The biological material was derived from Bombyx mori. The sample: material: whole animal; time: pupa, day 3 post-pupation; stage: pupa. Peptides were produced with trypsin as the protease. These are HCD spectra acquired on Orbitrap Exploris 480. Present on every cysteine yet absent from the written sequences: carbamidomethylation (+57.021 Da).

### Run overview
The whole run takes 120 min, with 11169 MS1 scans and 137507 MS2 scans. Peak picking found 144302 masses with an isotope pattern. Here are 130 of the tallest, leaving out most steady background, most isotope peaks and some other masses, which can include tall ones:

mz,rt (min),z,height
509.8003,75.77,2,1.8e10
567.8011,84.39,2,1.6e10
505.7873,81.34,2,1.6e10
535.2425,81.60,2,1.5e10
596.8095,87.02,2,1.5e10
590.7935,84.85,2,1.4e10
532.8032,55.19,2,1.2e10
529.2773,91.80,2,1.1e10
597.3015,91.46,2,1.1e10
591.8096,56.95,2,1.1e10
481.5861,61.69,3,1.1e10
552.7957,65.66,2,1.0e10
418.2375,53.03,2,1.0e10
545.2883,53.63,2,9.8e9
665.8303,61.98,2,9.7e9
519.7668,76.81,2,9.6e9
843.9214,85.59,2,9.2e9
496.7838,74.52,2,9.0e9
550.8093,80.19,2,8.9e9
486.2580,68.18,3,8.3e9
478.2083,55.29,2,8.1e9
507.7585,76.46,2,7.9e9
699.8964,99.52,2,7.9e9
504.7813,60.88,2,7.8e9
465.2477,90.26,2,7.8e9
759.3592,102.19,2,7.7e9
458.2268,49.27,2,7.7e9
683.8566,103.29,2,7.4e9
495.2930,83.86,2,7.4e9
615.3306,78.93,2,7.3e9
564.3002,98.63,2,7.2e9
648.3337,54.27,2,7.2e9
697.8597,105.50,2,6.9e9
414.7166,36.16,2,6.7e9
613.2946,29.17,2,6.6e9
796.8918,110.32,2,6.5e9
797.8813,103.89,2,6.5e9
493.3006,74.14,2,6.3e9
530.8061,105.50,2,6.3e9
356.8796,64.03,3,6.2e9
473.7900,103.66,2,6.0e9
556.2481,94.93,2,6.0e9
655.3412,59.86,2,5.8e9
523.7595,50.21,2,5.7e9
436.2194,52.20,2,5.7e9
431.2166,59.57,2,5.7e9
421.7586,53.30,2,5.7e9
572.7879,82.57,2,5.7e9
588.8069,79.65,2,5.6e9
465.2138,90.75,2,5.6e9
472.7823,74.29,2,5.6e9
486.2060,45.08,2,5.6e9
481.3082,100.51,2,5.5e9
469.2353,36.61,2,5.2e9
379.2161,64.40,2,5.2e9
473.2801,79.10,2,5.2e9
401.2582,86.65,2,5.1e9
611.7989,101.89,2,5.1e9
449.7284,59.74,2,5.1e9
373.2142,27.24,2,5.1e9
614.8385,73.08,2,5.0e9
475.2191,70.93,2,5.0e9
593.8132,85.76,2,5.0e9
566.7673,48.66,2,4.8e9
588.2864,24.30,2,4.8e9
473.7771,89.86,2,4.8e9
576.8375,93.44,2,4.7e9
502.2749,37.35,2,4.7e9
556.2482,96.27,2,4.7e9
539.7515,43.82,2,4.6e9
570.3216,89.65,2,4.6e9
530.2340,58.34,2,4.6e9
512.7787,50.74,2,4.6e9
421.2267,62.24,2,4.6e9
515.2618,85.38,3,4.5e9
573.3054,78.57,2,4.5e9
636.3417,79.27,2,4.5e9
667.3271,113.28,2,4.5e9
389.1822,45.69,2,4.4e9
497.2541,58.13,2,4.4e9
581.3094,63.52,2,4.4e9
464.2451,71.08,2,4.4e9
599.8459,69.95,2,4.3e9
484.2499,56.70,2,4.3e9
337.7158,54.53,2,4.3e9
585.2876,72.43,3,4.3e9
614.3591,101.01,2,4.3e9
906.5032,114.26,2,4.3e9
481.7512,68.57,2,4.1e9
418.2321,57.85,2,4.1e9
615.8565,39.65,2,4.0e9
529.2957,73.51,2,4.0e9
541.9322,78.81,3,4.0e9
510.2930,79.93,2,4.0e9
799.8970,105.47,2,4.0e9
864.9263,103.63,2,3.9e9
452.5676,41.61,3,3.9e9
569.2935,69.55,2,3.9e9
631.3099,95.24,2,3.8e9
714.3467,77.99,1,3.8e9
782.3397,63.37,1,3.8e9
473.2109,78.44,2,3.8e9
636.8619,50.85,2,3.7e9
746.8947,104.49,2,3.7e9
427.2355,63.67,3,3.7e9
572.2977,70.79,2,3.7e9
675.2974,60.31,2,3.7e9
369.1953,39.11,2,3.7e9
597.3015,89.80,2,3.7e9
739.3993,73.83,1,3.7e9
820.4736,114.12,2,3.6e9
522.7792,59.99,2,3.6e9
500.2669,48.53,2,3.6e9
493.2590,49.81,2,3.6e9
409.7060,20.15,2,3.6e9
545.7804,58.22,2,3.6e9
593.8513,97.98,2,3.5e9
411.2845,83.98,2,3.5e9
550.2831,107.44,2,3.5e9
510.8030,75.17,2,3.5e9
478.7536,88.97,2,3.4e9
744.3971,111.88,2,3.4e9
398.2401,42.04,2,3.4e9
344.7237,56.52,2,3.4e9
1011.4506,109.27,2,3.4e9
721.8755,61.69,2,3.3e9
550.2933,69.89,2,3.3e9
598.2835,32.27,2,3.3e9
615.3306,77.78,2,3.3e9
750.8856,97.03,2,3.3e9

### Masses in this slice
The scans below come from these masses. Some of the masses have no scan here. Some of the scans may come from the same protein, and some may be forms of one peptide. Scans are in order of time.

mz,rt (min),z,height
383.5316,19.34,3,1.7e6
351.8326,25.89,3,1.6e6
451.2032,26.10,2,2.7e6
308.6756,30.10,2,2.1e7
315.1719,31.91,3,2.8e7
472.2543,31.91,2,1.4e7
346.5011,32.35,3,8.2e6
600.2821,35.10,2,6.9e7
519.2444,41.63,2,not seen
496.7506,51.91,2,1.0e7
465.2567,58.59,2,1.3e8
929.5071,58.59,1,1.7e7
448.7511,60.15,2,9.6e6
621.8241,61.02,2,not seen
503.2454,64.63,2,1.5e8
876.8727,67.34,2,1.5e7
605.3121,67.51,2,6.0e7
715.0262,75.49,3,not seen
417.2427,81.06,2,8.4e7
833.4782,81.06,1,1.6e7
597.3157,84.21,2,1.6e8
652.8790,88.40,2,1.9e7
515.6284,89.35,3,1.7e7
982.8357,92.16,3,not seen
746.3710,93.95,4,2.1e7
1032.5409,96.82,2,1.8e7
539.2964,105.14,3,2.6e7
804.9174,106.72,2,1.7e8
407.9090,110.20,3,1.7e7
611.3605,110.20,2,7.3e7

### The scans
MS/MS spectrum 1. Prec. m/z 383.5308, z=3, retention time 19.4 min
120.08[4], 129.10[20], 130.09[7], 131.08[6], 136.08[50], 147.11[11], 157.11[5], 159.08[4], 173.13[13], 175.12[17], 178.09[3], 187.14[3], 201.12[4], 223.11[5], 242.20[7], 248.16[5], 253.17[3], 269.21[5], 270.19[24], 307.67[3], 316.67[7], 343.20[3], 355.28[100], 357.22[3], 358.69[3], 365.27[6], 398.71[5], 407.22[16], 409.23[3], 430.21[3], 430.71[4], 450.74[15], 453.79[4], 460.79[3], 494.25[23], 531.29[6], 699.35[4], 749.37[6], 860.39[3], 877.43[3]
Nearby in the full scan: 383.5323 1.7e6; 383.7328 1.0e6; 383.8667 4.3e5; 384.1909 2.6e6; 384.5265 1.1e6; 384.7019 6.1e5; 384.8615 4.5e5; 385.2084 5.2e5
Peak assignments:
* 129.10 = y1-H2O
* 147.11 = y1
* 130.09 = y1-NH3
* 131.08 = a2
* 749.37 = y6
* 248.16 = y2
* 430.71 = y7-NH3 2+
* 159.08 = b2
* 430.21 = y7-H2O 2+
* 860.39 = y7-NH3
* 877.43 = y7
ID: ASLQDKEETK (probable, 90%)

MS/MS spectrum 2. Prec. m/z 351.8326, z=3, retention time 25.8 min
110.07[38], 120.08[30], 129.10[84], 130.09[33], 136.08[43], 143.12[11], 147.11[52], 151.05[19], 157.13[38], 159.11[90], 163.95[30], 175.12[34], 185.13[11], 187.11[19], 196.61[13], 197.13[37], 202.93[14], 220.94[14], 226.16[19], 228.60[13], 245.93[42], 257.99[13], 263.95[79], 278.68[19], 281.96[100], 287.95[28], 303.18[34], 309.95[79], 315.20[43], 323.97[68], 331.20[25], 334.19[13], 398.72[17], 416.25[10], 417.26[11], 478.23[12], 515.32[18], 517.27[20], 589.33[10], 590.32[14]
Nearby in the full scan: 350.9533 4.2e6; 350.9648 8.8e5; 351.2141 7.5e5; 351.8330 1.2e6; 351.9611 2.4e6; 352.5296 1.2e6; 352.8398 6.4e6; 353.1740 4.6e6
Peak assignments:
* 129.10 = y1-H2O
* 147.11 = y1
* 136.08 = imm. Y
* 110.07 = imm. H
* 130.09 = y1-NH3
ID: AGHM(+15.99)APYYK (possible, 60%)

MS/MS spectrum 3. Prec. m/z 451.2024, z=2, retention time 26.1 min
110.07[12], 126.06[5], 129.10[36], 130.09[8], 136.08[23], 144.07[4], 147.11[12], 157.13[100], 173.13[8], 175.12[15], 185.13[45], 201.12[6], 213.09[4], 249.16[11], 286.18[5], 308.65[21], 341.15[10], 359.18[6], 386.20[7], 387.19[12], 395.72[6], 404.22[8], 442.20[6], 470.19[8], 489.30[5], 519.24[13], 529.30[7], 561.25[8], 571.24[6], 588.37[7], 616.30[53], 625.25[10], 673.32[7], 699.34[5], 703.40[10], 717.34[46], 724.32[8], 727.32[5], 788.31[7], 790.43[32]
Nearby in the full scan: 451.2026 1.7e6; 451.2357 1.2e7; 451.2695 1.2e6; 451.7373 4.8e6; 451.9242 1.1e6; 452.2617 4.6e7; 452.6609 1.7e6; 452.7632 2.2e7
Peak assignments:
* 129.10 = y1-H2O
* 136.08 = imm. Y
* 147.11 = y1
* 249.16 = a2
* 625.25 = y5
* 561.25 = y5-CH4SO
* 724.32 = y6-CH4SO
* 130.09 = y1-NH3
* 788.31 = y6
* 442.20 = precursor-H2O 2+
ID: LYDDM(+15.99)TK (probable, 90%)
Probably mixed in: AITPDQEK [z=2] - b2 185.13, b3 286.18, y3 404.22, y4 519.24, y5 616.30, y6 717.34

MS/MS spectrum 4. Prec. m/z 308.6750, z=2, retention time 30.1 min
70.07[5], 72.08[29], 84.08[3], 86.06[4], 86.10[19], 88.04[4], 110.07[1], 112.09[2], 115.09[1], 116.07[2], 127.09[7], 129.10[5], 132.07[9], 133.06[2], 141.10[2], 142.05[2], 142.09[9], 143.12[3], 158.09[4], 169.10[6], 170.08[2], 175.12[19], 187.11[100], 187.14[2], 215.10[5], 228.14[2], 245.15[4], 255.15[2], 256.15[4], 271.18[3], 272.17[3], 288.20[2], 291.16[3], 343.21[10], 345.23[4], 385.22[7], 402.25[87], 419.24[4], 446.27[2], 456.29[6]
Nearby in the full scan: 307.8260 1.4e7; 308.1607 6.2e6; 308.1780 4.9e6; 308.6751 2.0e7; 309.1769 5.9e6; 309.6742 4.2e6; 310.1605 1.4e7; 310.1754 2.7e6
Peak assignments: none made
ID: no peptide assigned

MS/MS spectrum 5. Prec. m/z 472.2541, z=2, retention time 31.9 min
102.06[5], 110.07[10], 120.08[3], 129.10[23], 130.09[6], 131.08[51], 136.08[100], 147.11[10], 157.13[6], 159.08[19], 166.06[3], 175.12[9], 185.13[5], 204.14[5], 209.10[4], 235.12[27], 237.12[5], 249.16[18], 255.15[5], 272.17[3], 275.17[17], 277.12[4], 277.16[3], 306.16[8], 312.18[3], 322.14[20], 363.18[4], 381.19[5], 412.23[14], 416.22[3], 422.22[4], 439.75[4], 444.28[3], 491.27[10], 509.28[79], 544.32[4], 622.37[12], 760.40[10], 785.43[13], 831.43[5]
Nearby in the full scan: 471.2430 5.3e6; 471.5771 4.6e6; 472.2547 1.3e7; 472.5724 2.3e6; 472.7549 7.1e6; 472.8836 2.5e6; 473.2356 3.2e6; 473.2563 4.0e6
Peak assignments:
* 136.08 = imm. Y
* 509.28 = y5
* 131.08 = a2
* 235.12 = internal PH
* 129.10 = y1-H2O
* 322.14 = b3
* 159.08 = b2
* 249.16 = internal YI-CO
* 275.17 = y3
* 412.23 = y4
* 785.43 = y7
* 622.37 = y6
* 110.07 = imm. H
* 147.11 = y1
* 306.16 = internal PHA
* 130.09 = y1-NH3
* 204.14 = y2
* 255.15 = y5 2+
* 209.10 = internal HA
* 363.18 = internal PHAG
* 277.16 = internal YI
ID: SAYIPHAGK (confident, 99%)

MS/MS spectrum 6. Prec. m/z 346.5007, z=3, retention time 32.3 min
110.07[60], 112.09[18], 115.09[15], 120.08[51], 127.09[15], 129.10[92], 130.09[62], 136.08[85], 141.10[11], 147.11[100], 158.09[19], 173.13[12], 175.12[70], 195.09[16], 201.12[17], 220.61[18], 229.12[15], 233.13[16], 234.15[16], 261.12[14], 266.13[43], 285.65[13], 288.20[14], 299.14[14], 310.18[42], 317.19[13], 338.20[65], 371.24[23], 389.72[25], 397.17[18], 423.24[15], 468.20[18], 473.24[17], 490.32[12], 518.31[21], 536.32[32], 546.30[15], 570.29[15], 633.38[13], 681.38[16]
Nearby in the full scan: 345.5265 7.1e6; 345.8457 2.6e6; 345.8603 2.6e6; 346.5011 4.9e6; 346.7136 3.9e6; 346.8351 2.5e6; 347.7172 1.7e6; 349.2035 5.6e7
Peak assignments:
* 147.11 = y1
* 129.10 = y1-H2O
* 136.08 = imm. Y
* 130.09 = y1-NH3
* 110.07 = imm. H
* 266.13 = b3
* 310.18 = y2
* 468.20 = b5
* 397.17 = b4
* 473.24 = y3
* 195.09 = internal GH
* 233.13 = internal PY-CO
* 570.29 = y4
* 261.12 = internal PY
* 285.65 = y4 2+
ID: AGHMAPYYK (confident, 99%)

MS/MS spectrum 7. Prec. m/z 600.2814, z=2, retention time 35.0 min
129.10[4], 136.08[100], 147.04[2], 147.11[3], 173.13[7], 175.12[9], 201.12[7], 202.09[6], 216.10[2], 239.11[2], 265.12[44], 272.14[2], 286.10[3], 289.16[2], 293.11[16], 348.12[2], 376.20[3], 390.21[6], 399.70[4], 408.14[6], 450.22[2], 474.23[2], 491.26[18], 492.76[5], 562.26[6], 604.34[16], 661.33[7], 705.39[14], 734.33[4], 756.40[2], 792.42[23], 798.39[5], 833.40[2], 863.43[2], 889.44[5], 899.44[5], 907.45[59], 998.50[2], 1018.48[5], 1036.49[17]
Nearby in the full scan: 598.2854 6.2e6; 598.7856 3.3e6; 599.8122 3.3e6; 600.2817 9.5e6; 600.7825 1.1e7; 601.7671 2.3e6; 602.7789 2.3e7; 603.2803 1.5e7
Peak assignments:
* 136.08 = imm. Y
* 907.45 = y8
* 265.12 = a2
* 792.42 = y7
* 491.26 = y4
* 1036.49 = y9
* 604.34 = y5
* 293.11 = b2
* 705.39 = y6
* 175.12 = y1
* 408.14 = b3
* 390.21 = y3
* 889.44 = y8-H2O
* 1018.48 = y9-H2O
* 272.14 = y2-NH3
* 474.23 = y4-NH3
* 289.16 = y2
* 216.10 = internal TN
ID: YEDSTLTTNR (confident, 99%)
Probably mixed in: SLVTHVADNSR [z=2] - b2 201.12, y3 376.20, y5 562.26, y6 661.33, y7 798.39, y8 899.44, y9 998.50

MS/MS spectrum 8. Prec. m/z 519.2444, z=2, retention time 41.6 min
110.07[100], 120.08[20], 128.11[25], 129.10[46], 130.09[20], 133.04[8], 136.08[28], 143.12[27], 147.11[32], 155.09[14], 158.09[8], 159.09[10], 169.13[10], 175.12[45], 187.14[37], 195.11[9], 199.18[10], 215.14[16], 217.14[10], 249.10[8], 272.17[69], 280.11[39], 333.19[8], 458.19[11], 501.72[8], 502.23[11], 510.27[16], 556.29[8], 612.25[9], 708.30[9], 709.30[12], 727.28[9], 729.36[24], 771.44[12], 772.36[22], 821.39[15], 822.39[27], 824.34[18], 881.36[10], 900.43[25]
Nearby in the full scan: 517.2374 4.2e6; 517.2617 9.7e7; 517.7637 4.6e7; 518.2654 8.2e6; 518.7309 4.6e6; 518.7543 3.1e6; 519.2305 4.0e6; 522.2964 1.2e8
Peak assignments:
* 110.07 = imm. H
* 175.12 = y1
* 900.43 = y7
* 772.36 = y6
* 120.08 = imm. F
* 510.27 = y4
* 612.25 = b5-NH3
* 158.09 = y1-NH3
* 249.10 = b2-NH3
ID: HQFDTSFR (likely, 80%)

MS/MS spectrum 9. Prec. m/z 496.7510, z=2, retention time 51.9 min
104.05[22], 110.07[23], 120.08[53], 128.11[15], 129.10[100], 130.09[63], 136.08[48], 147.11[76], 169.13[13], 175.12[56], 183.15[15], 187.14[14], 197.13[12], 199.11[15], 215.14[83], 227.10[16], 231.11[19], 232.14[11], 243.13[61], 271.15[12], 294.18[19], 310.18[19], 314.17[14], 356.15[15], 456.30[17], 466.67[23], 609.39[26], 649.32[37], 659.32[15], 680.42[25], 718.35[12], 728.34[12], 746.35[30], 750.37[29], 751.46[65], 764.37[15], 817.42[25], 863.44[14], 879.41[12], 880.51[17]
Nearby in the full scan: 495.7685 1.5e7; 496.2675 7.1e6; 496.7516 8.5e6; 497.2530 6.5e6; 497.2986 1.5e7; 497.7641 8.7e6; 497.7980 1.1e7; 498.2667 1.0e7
Peak assignments:
* 129.10 = y1-H2O
* 215.14 = a2
* 147.11 = y1
* 130.09 = y1-NH3
* 243.13 = b2
* 120.08 = imm. F
* 649.32 = y5
* 750.37 = y6
* 294.18 = y2
* 356.15 = internal PEE
* 879.41 = y7
ID: IETPEEFK (confident, 99%)
Probably mixed in: LEAALALHR [z=2] - y1 175.12, b3 314.17, y5 609.39, y6 680.42, y7 751.46

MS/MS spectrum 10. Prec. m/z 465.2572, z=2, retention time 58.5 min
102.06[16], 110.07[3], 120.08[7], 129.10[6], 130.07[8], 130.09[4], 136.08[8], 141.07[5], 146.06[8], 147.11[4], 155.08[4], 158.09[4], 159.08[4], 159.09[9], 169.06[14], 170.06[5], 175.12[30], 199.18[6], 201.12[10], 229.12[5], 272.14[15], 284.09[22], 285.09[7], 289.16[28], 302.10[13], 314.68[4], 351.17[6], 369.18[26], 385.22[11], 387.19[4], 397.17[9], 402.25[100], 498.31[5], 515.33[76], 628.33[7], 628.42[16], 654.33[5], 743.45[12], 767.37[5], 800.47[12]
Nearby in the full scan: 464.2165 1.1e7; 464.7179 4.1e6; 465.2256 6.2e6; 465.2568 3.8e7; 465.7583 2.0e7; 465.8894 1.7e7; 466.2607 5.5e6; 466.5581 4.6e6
Peak assignments:
* 402.25 = y3
* 515.33 = y4
* 175.12 = y1
* 289.16 = y2
* 284.09 = b3-H2O
* 628.42 = y5
* 102.06 = a1
* 272.14 = y2-NH3
* 169.06 = b2-H2O
* 302.10 = b3
* 800.47 = y7
* 385.22 = y3-NH3
* 201.12 = internal DL-CO
* 397.17 = b4-H2O
* 229.12 = internal DL
* 498.31 = y4-NH3
* 159.08 = a2
* 158.09 = y1-NH3
ID: EGDLLLNR (confident, 99%)

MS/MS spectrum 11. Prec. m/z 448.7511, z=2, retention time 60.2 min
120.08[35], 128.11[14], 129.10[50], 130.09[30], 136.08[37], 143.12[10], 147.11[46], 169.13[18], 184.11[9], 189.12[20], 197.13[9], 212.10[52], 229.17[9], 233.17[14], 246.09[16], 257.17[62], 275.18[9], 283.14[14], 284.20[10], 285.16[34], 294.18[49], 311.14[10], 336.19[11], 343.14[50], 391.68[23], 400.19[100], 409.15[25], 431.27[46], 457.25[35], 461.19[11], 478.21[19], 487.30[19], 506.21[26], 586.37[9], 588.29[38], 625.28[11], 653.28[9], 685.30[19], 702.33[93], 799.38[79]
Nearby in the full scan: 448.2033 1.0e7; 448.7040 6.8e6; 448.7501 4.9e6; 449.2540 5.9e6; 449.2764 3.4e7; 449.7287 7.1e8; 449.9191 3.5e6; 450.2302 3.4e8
Peak assignments:
* 212.10 = a3
* 487.30 = y4
* 283.14 = a4
* 311.14 = b4
* 586.37 = y5
ID: (-17.03)-QGAAVQALR (probable, 90%)
Probably mixed in: VPNMYFK [z=2] - y1 147.11, b2 197.13, y2 294.18, y3 457.25, y4 588.29, y5 702.33, y6 799.38

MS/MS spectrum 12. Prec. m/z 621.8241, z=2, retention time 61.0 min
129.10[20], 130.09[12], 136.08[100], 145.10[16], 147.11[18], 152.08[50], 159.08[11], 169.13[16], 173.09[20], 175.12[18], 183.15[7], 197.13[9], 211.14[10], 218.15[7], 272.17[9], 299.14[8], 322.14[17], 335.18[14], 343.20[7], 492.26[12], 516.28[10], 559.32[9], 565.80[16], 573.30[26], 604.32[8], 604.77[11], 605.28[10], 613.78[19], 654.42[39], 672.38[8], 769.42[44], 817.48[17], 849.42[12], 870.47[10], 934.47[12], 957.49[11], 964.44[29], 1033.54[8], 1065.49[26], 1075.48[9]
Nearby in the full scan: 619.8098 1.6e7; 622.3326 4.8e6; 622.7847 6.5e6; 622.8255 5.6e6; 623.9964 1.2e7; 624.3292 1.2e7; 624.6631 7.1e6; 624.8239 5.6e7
Peak assignments:
* 769.42 = y8
* 573.30 = y6
* 129.10 = y1-H2O
* 173.09 = b2
* 147.11 = y1
* 145.10 = a2
* 130.09 = y1-NH3
* 957.49 = y10
* 516.28 = y5
* 343.20 = b4
ID: TALGMPVGPGSQK (probable, 90%)

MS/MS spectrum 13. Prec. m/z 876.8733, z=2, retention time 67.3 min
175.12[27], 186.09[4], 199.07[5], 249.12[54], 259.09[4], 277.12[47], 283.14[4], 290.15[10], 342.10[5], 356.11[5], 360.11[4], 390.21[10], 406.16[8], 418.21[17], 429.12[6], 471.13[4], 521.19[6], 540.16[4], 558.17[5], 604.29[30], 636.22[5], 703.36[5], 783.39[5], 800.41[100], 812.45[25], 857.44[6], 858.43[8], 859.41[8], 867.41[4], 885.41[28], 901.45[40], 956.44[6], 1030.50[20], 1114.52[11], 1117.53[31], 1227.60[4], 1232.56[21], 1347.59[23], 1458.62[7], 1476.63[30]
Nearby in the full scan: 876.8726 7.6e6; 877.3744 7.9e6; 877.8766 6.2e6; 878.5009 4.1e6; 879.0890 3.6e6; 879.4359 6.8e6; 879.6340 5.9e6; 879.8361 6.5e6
Peak assignments:
* 800.41 = y6
* 249.12 = a2
* 277.12 = b2
* 901.45 = y7
* 1117.53 = y9
* 604.29 = y4
* 1476.63 = y12
* 175.12 = y1
* 1347.59 = y11
* 1232.56 = y10
* 1030.50 = y8
* 418.21 = y3
* 290.15 = y2
* 406.16 = b3
* 1458.62 = y12-H2O
* 521.19 = b4
* 636.22 = b5
* 342.10 = internal EDD-H2O
* 703.36 = y5
* 783.39 = y6-NH3
* 259.09 = internal EE
* 360.11 = internal EDD
ID: FEEDDSETPVWQDR (confident, 99%)

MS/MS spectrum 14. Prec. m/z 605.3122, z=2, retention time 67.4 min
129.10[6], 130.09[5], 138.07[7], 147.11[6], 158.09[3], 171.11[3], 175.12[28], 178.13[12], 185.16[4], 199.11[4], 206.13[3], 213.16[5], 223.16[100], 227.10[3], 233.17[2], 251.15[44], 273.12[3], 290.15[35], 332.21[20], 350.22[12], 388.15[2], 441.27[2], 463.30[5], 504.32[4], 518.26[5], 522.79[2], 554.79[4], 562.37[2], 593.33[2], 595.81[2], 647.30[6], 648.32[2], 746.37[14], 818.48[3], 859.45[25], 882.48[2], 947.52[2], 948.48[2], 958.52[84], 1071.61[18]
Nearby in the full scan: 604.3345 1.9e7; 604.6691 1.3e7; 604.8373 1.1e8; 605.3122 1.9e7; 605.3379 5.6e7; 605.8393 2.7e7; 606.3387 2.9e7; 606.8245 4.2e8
Peak assignments:
* 129.10 = y1-H2O
* 147.11 = y1
* 130.09 = y1-NH3
* 554.79 = y10 2+
* 199.11 = b2
* 171.11 = a2
* 522.79 = y10-CH4SO 2+
* 882.48 = y8
* 947.52 = y9-CH4SO
ID: TPEYM(+15.99)ALAGIK (probable, 90%)
Probably mixed in: HIVLVEIDDR [z=2] - y1 175.12, b2 251.15, y2 290.15, b3 350.22, b4 463.30, y4 518.26, b5 562.37, y5 647.30, y6 746.37, y7 859.45, y8 958.52, y9 1071.61

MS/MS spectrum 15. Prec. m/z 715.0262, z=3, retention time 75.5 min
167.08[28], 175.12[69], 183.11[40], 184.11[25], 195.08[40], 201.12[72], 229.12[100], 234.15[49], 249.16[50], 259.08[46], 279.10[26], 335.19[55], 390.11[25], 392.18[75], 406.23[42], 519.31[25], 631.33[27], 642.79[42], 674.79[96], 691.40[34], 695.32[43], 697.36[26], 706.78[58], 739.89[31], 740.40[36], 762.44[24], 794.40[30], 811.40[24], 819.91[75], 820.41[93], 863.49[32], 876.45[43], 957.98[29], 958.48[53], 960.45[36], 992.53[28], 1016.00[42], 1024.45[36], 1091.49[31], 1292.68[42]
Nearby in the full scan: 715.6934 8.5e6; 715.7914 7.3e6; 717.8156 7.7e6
Peak assignments:
* 229.12 = b2
* 820.41 = y16 2+ isotope
* 819.91 = y16 2+
* 392.18 = b3
* 201.12 = a2
* 335.19 = y3
* 958.48 = y18 2+ isotope
* 234.15 = y2
* 876.45 = y17 2+
* 1292.68 = y13
* 406.23 = y4
* 740.40 = y15 2+ isotope
* 691.40 = y7
* 863.49 = y9
* 739.89 = y15 2+
* 957.98 = y18 2+
* 992.53 = y10
* 279.10 = internal DY
* 811.40 = y16-NH3 2+
* 762.44 = y8
ID: LDYLCSVGDKETATALATSK (confident, 99%)

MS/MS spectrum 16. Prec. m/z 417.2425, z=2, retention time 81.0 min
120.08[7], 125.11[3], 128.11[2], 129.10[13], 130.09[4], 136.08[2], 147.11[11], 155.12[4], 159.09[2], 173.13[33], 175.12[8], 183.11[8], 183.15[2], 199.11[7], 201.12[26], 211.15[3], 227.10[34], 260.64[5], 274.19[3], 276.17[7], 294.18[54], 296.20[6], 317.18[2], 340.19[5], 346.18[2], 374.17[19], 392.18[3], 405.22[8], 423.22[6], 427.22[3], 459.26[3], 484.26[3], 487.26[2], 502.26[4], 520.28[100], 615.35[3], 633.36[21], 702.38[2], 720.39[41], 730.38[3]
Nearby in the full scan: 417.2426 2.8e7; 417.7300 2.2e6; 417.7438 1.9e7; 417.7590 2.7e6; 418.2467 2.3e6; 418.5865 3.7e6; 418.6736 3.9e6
Peak assignments:
* 520.28 = y4
* 294.18 = y2
* 720.39 = y6
* 227.10 = internal PE
* 173.13 = a2
* 201.12 = b2
* 633.36 = y5
* 374.17 = internal PEF
* 129.10 = y1-H2O
* 147.11 = y1
* 183.11 = b2-H2O
* 405.22 = y3-H2O
* 120.08 = imm. F
* 199.11 = internal PE-CO
* 276.17 = y2-H2O
* 423.22 = y3
* 296.20 = b3-H2O
* 340.19 = internal LPE
* 260.64 = y4 2+
* 130.09 = y1-NH3
* 502.26 = y4-H2O
* 211.15 = internal LP
* 615.35 = y5-H2O
* 427.22 = internal SLPE
* 183.15 = internal LP-CO
* 487.26 = internal LPEF
* 702.38 = y6-H2O
* 317.18 = y5 2+
ID: LSLPEFK (confident, 98%)

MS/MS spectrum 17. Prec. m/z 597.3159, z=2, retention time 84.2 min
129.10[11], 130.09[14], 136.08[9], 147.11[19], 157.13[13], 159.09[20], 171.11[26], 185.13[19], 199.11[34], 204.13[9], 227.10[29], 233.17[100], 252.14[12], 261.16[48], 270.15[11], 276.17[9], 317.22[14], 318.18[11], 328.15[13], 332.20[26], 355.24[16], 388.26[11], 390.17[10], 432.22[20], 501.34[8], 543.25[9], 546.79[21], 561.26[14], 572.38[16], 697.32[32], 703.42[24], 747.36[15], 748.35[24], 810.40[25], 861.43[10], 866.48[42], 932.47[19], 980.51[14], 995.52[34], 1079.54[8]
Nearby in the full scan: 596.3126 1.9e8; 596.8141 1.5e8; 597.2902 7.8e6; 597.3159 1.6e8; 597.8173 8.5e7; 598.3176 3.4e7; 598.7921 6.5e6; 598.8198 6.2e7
Compared with scan 14, the neutral mass is about 15.99 Da lighter. Shared peaks include that scan's b2 and y1. Shifted by that mass, divided by the ion's charge: scan 14's y8 to 866.48, y10 2+ to 546.79.
Peak assignments:
* 866.48 = y8
* 995.52 = y9
* 199.11 = b2
* 171.11 = a2
* 703.42 = y7
* 546.79 = y10 2+
* 147.11 = y1
* 572.38 = y6
* 355.24 = internal LAGI
* 130.09 = y1-NH3
* 317.22 = y3
* 328.15 = b3
* 129.10 = y1-H2O
* 388.26 = y4
* 390.17 = internal PEY
* 136.08 = imm. Y
* 501.34 = y5
ID: TPEYMALAGIK (confident, 99%)

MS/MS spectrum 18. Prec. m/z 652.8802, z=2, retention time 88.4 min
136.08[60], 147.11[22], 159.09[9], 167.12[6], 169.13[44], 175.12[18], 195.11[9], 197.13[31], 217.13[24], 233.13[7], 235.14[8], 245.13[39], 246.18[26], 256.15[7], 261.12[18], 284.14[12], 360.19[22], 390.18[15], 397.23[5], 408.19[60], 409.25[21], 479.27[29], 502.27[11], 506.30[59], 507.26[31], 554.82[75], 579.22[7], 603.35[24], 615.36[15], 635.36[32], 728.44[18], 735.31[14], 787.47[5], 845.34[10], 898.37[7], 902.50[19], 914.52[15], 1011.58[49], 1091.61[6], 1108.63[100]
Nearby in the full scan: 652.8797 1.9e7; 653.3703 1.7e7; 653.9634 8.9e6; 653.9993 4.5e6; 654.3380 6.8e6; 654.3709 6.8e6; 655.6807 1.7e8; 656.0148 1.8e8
Peak assignments:
* 1108.63 = y9
* 554.82 = y9 2+
* 506.30 = y8 2+
* 1011.58 = y8
* 169.13 = a2
* 197.13 = b2
* 603.35 = y10 2+
* 175.12 = y1
* 728.44 = y6
* 615.36 = y5
* 914.52 = y7
* 284.14 = internal PW
* 502.27 = y4
* 195.11 = internal PP
* 159.09 = imm. W
* 256.15 = internal PW-CO
* 1091.61 = y9-NH3
* 167.12 = internal PP-CO
* 397.23 = internal PWL
ID: VPPPWLIAQQR (confident, 99%)

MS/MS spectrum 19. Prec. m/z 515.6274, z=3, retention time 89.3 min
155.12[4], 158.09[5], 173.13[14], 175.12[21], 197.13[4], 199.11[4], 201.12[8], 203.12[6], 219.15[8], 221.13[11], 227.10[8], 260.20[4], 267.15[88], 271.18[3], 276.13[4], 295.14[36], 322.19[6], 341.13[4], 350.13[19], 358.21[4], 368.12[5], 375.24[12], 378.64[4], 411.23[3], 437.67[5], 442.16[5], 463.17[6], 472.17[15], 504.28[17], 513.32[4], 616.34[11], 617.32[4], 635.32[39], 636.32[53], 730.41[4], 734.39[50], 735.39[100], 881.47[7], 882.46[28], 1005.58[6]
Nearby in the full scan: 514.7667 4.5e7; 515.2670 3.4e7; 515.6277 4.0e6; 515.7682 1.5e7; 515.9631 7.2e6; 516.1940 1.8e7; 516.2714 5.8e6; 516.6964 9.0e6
Relative to scan 16, this peptide measures about 711.39 Da heavier. The peaks in common include that scan's b2. Shifted by that mass, divided by the ion's charge: that scan's y2 to 1005.58 (y8 here), y4 2+ to 616.34 (y10 2+ here).
Peak assignments:
* 173.13 = a2
* 616.34 = y10 2+
* 201.12 = b2
* 1005.58 = y8
* 730.41 = y6
* 260.20 = y2
* 411.23 = y10 3+
ID: LSLPEFKDNIQLK (probable, 90%)
Probably mixed in: FFVMESLR [z=2] - y1 175.12, b2 295.14, y3 375.24, y4 504.28, y5 635.32, y6 734.39

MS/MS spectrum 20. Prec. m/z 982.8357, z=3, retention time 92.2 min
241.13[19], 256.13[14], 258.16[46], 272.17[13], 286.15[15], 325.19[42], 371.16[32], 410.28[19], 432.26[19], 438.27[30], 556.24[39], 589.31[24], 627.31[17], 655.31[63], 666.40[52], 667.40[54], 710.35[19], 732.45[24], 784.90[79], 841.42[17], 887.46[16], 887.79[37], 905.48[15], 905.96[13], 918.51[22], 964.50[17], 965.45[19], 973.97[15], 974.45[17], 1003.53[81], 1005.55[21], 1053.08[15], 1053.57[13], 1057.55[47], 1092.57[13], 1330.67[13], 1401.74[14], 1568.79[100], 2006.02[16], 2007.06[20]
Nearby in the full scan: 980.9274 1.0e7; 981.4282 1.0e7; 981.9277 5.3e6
Peak assignments:
* 1568.79 = y15
* 1003.53 = y20 2+
* 784.90 = y15 2+
* 258.16 = a2
* 325.19 = internal QVP
* 556.24 = internal PASN(+0.98)GQ
* 887.79 = y27 3+ isotope
* 371.16 = internal PASN(+0.98)
* 438.27 = internal PVGAI
* 732.45 = y6
* 918.51 = y8
* 1005.55 = y9
* 841.42 = y16 2+
* 887.46 = y27 3+
* 2006.02 = y20
* 905.48 = y18 2+
* 286.15 = b2
* 1053.08 = y21 2+
* 256.13 = internal PAS
* 1330.67 = y27 2+
ID: WVPASN(+0.98)GQVPVGAIPAGNSHSGEPLYIAR selected as M+1 (probable, 85%)

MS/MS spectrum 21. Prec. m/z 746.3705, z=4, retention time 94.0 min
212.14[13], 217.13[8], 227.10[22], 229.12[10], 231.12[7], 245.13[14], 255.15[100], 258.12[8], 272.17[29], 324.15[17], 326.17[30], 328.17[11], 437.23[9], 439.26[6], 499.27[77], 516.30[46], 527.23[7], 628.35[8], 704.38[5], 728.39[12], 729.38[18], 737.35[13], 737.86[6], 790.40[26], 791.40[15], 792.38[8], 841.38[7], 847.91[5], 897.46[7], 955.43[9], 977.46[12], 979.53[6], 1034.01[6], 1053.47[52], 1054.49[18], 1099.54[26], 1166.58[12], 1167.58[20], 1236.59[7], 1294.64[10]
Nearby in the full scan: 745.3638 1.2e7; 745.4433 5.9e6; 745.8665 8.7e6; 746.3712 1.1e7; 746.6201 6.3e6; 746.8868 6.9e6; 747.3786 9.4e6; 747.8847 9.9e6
Peak assignments:
* 1099.54 = y8
* 790.40 = y12 2+
* 977.46 = y15 2+
* 897.46 = y14 2+
* 1236.59 = y9
* 1034.01 = y16 2+
* 847.91 = y13 2+
ID: SLAWVETQICVDPVFHPHYQHYVR selected as M+1 (probable, 90%)

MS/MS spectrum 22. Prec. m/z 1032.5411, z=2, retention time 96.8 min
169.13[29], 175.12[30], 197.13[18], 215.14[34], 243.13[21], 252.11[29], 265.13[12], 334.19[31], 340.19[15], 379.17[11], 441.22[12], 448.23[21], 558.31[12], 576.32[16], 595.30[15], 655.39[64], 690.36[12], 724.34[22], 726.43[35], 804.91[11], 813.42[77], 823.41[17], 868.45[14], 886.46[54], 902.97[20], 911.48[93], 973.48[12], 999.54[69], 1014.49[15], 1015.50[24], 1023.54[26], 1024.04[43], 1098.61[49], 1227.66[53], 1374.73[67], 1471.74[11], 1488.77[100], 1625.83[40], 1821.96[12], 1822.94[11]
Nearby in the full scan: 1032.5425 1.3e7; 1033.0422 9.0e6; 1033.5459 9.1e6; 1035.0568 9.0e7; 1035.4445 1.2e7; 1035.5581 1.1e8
Peak assignments:
* 1488.77 = y13
* 911.48 = y16 2+
* 813.42 = y14 2+
* 999.54 = y9
* 1374.73 = y12
* 655.39 = y6
* 886.46 = y8
* 1227.66 = y11
* 1098.61 = y10
* 1024.04 = precursor-NH3 2+
* 1625.83 = y14
* 726.43 = y7
* 215.14 = a2
* 334.19 = internal PVH
* 175.12 = y1
* 169.13 = internal PV-CO
* 252.11 = internal HN
* 1023.54 = precursor-H2O 2+
* 724.34 = internal PVHNFE
* 448.23 = internal PVHN
* 243.13 = b2
* 902.97 = y16-NH3 2+
* 197.13 = internal PV
* 576.32 = b5
* 595.30 = internal PVHNF
* 340.19 = b3
* 558.31 = b5-H2O
* 690.36 = b6
* 1821.96 = y16
* 1471.74 = y13-NH3
* 804.91 = y14-NH3 2+
ID: EIPVHNFEVLCAPGNVLR (confident, 99%)

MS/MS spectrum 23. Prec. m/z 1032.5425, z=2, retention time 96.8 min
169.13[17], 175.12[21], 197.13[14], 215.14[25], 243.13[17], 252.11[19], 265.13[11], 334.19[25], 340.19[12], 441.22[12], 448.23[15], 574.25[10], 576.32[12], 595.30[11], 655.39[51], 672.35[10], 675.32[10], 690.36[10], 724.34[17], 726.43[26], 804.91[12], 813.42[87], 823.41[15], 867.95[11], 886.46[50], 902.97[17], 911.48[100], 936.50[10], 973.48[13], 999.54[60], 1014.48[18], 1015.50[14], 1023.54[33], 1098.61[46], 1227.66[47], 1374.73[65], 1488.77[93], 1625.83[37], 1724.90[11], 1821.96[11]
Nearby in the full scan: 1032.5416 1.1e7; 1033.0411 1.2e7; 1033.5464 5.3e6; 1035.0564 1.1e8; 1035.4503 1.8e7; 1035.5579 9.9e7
The same precursor as scan 22 and at about the same time. Recurring here: that scan's y10, y11, y12, y13, y14, y14 2+, y16 and y16 2+.
Peak assignments:
* 911.48 = y16 2+
* 1488.77 = y13
* 813.42 = y14 2+
* 1374.73 = y12
* 999.54 = y9
* 655.39 = y6
* 886.46 = y8
* 1227.66 = y11
* 1098.61 = y10
* 1625.83 = y14
* 1023.54 = precursor-H2O 2+
* 726.43 = y7
* 215.14 = a2
* 334.19 = internal PVH
* 175.12 = y1
* 252.11 = internal HN
* 243.13 = b2
* 724.34 = internal PVHNFE
* 169.13 = internal PV-CO
* 902.97 = y16-NH3 2+
* 448.23 = internal PVHN
* 197.13 = internal PV
* 340.19 = b3
* 576.32 = b5
* 804.91 = y14-NH3 2+
* 1724.90 = y15
* 1821.96 = y16
* 672.35 = b6-H2O
* 690.36 = b6
ID: EIPVHNFEVLCAPGNVLR (confident, 99%)

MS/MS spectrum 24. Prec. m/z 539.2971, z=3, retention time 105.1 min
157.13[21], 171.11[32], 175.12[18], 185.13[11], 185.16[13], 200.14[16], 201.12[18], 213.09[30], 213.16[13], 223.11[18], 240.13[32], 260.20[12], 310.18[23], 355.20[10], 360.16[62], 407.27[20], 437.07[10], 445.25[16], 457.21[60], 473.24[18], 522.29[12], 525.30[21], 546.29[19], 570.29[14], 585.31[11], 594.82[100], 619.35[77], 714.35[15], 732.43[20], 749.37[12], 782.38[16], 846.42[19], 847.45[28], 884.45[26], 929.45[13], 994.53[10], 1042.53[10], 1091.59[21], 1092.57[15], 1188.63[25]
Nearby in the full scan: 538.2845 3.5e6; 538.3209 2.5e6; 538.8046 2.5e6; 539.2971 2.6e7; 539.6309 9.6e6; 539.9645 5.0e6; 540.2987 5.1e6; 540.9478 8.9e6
Peak assignments:
* 594.82 = y10 2+
* 619.35 = y5
* 360.16 = internal PFD
* 457.21 = internal PPFD
* 171.11 = b2
* 213.09 = internal PD
* 847.45 = y7
* 884.45 = b8
* 1188.63 = y10
* 310.18 = y5 2+
* 1091.59 = y9
* 525.30 = b5
* 407.27 = y3
* 732.43 = y6
* 546.29 = y9 2+
* 473.24 = internal PFDL
* 570.29 = internal PPFDL
* 522.29 = y4
* 260.20 = y2
* 994.53 = y8
* 355.20 = internal EKP
ID: GIEKPPFDLPDFIK (confident, 99%)

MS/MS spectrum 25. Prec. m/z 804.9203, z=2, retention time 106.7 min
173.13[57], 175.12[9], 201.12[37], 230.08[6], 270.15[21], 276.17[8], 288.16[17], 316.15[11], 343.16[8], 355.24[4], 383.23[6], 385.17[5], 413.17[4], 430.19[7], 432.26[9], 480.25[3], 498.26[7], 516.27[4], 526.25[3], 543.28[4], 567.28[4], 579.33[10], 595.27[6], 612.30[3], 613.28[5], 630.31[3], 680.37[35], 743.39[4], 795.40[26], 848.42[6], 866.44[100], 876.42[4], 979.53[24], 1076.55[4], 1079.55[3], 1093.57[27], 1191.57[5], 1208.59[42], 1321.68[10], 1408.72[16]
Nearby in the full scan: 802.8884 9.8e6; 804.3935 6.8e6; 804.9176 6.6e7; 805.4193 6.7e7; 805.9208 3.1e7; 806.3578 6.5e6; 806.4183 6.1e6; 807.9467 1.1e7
Peak assignments:
* 866.44 = y8
* 173.13 = a2
* 1208.59 = y11
* 201.12 = b2
* 680.37 = y6
* 1093.57 = y10
* 795.40 = y7
* 979.53 = y9
* 270.15 = b3-H2O
* 288.16 = b3
* 1408.72 = y13
* 316.15 = internal SLD
* 579.33 = y5
* 1321.68 = y12
* 175.12 = y1
* 432.26 = y4
* 276.17 = y2
* 343.16 = internal LDN
* 430.19 = internal SLDN
* 498.26 = b5-H2O
* 230.08 = internal DN
* 383.23 = b4-H2O
* 613.28 = b6-NH3
* 1191.57 = y11-NH3
* 516.27 = b5
* 743.39 = b7
* 1076.55 = y10-NH3
* 630.31 = b6
* 612.30 = b6-H2O
ID: SLSLDNIADTFGVTR (confident, 99%)

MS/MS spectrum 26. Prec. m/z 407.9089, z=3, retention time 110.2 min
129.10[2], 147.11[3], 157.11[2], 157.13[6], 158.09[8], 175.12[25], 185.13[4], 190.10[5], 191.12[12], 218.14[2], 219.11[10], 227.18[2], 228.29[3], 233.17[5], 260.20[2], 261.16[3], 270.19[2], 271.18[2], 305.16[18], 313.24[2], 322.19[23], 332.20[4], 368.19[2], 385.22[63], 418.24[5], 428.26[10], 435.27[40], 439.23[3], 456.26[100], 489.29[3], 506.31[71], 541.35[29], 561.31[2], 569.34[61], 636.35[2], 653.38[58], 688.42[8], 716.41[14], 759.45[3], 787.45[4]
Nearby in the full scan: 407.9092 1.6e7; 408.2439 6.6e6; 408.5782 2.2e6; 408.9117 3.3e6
Peak assignments:
* 456.26 = b4
* 506.31 = y4
* 385.22 = b3
* 569.34 = b5
* 653.38 = y5
* 435.27 = y3
* 541.35 = a5
* 175.12 = y1
* 322.19 = y2
* 305.16 = y2-NH3
* 716.41 = b6
* 191.12 = internal FA-CO
* 428.26 = a4
* 219.11 = internal FA
* 688.42 = a6
* 158.09 = y1-NH3
* 157.13 = internal AI-CO
* 233.17 = internal IF-CO
* 418.24 = y3-NH3
* 787.45 = b7
* 185.13 = internal AI
* 332.20 = internal AIF
* 489.29 = y4-NH3
* 759.45 = a7
* 261.16 = internal IF
* 439.23 = b4-NH3
* 157.11 = y1-H2O
* 218.14 = y3 2+
* 368.19 = b3-NH3
* 636.35 = y5-NH3
* 270.19 = b2
ID: RLDAIFALFR (confident, 99%)

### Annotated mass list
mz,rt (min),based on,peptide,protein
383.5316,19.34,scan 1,ASLQDKEETK,PSP proline-rich domain-containing protein (A0A8R1WFC0)
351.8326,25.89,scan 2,AGHM(+15.99)APYYK (uncertain),"26S proteasome non-ATPase regulatory subunit 6 (A0A8R1WN58), if the peptide is right"
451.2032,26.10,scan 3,LYDDM(+15.99)TK,26S proteasome non-ATPase regulatory subunit 6 (A0A8R1WN58)
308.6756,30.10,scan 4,unlabelled,-
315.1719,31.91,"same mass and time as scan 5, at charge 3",SAYIPHAGK,FaMeT7
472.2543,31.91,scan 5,SAYIPHAGK,FaMeT7
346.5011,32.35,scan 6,AGHMAPYYK,26S proteasome non-ATPase regulatory subunit 6 (A0A8R1WN58)
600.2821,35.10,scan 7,YEDSTLTTNR,26S proteasome non-ATPase regulatory subunit 6 (A0A8R1WN58)
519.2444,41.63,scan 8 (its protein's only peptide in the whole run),HQFDTSFR (uncertain),"Protein mahjong (A0A8R2AN20), if the peptide is right (rests on one peptide)"
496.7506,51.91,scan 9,IETPEEFK,PSP proline-rich domain-containing protein (A0A8R1WFC0)
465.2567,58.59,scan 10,EGDLLLNR,26S proteasome non-ATPase regulatory subunit 6 (A0A8R1WN58)
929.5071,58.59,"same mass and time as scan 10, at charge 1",EGDLLLNR,26S proteasome non-ATPase regulatory subunit 6 (A0A8R1WN58)
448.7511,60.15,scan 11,(-17.03)-QGAAVQALR,26S proteasome non-ATPase regulatory subunit 6 (A0A8R1WN58)
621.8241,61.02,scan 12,TALGMPVGPGSQK,PSP proline-rich domain-containing protein (A0A8R1WFC0)
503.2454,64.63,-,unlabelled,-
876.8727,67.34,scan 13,FEEDDSETPVWQDR,26S proteasome non-ATPase regulatory subunit 6 (A0A8R1WN58)
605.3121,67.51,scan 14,TPEYM(+15.99)ALAGIK,26S proteasome non-ATPase regulatory subunit 6 (A0A8R1WN58)
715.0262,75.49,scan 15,LDYLCSVGDKETATALATSK,26S proteasome non-ATPase regulatory subunit 6 (A0A8R1WN58)
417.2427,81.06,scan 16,LSLPEFK,26S proteasome non-ATPase regulatory subunit 6 (A0A8R1WN58)
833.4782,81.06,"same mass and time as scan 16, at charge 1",LSLPEFK,26S proteasome non-ATPase regulatory subunit 6 (A0A8R1WN58)
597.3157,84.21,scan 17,TPEYMALAGIK,26S proteasome non-ATPase regulatory subunit 6 (A0A8R1WN58)
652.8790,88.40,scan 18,VPPPWLIAQQR,PSP proline-rich domain-containing protein (A0A8R1WFC0)
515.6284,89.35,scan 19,LSLPEFKDNIQLK,26S proteasome non-ATPase regulatory subunit 6 (A0A8R1WN58)
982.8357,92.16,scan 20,WVPASN(+0.98)GQVPVGAIPAGNSHSGEPLYIAR selected as M+1,FaMeT7
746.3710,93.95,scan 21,SLAWVETQICVDPVFHPHYQHYVR selected as M+1,26S proteasome non-ATPase regulatory subunit 6 (A0A8R1WN58)
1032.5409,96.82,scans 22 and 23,EIPVHNFEVLCAPGNVLR,FaMeT7
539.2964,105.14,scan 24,GIEKPPFDLPDFIK,PSP proline-rich domain-containing protein (A0A8R1WFC0)
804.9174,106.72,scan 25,SLSLDNIADTFGVTR,26S proteasome non-ATPase regulatory subunit 6 (A0A8R1WN58)
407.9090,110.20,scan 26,RLDAIFALFR,26S proteasome non-ATPase regulatory subunit 6 (A0A8R1WN58)
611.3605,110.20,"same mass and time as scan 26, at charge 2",RLDAIFALFR,26S proteasome non-ATPase regulatory subunit 6 (A0A8R1WN58)

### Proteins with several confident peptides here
- Scans 1, 9, 12, 18 and 24: 5 peptides of PSP proline-rich domain-containing protein (A0A8R1WFC0). These scans cover residues 264-271, 544-557, 566-575 and 643-666 of its 922 residues.
- Scans 3, 6, 7, 10, 11, 13, 14, 15, 16, 17, 19, 21, 25 and 26: 13 peptides of 26S proteasome non-ATPase regulatory subunit 6 (101735567, A0A8R1WN58). These scans cover residues 9-19, 22-34, 43-51, 65-71, 80-133, 231-239, 263-286, 302-316 and 365-372 of its 382 residues. Scan 2 may belong here too.
- Scans 5, 20, 22 and 23: 3 peptides of Farnesoic acid O-methyltransferase (FaMeT7, S5RQ63). These scans cover residues 134-189 of its 229 residues.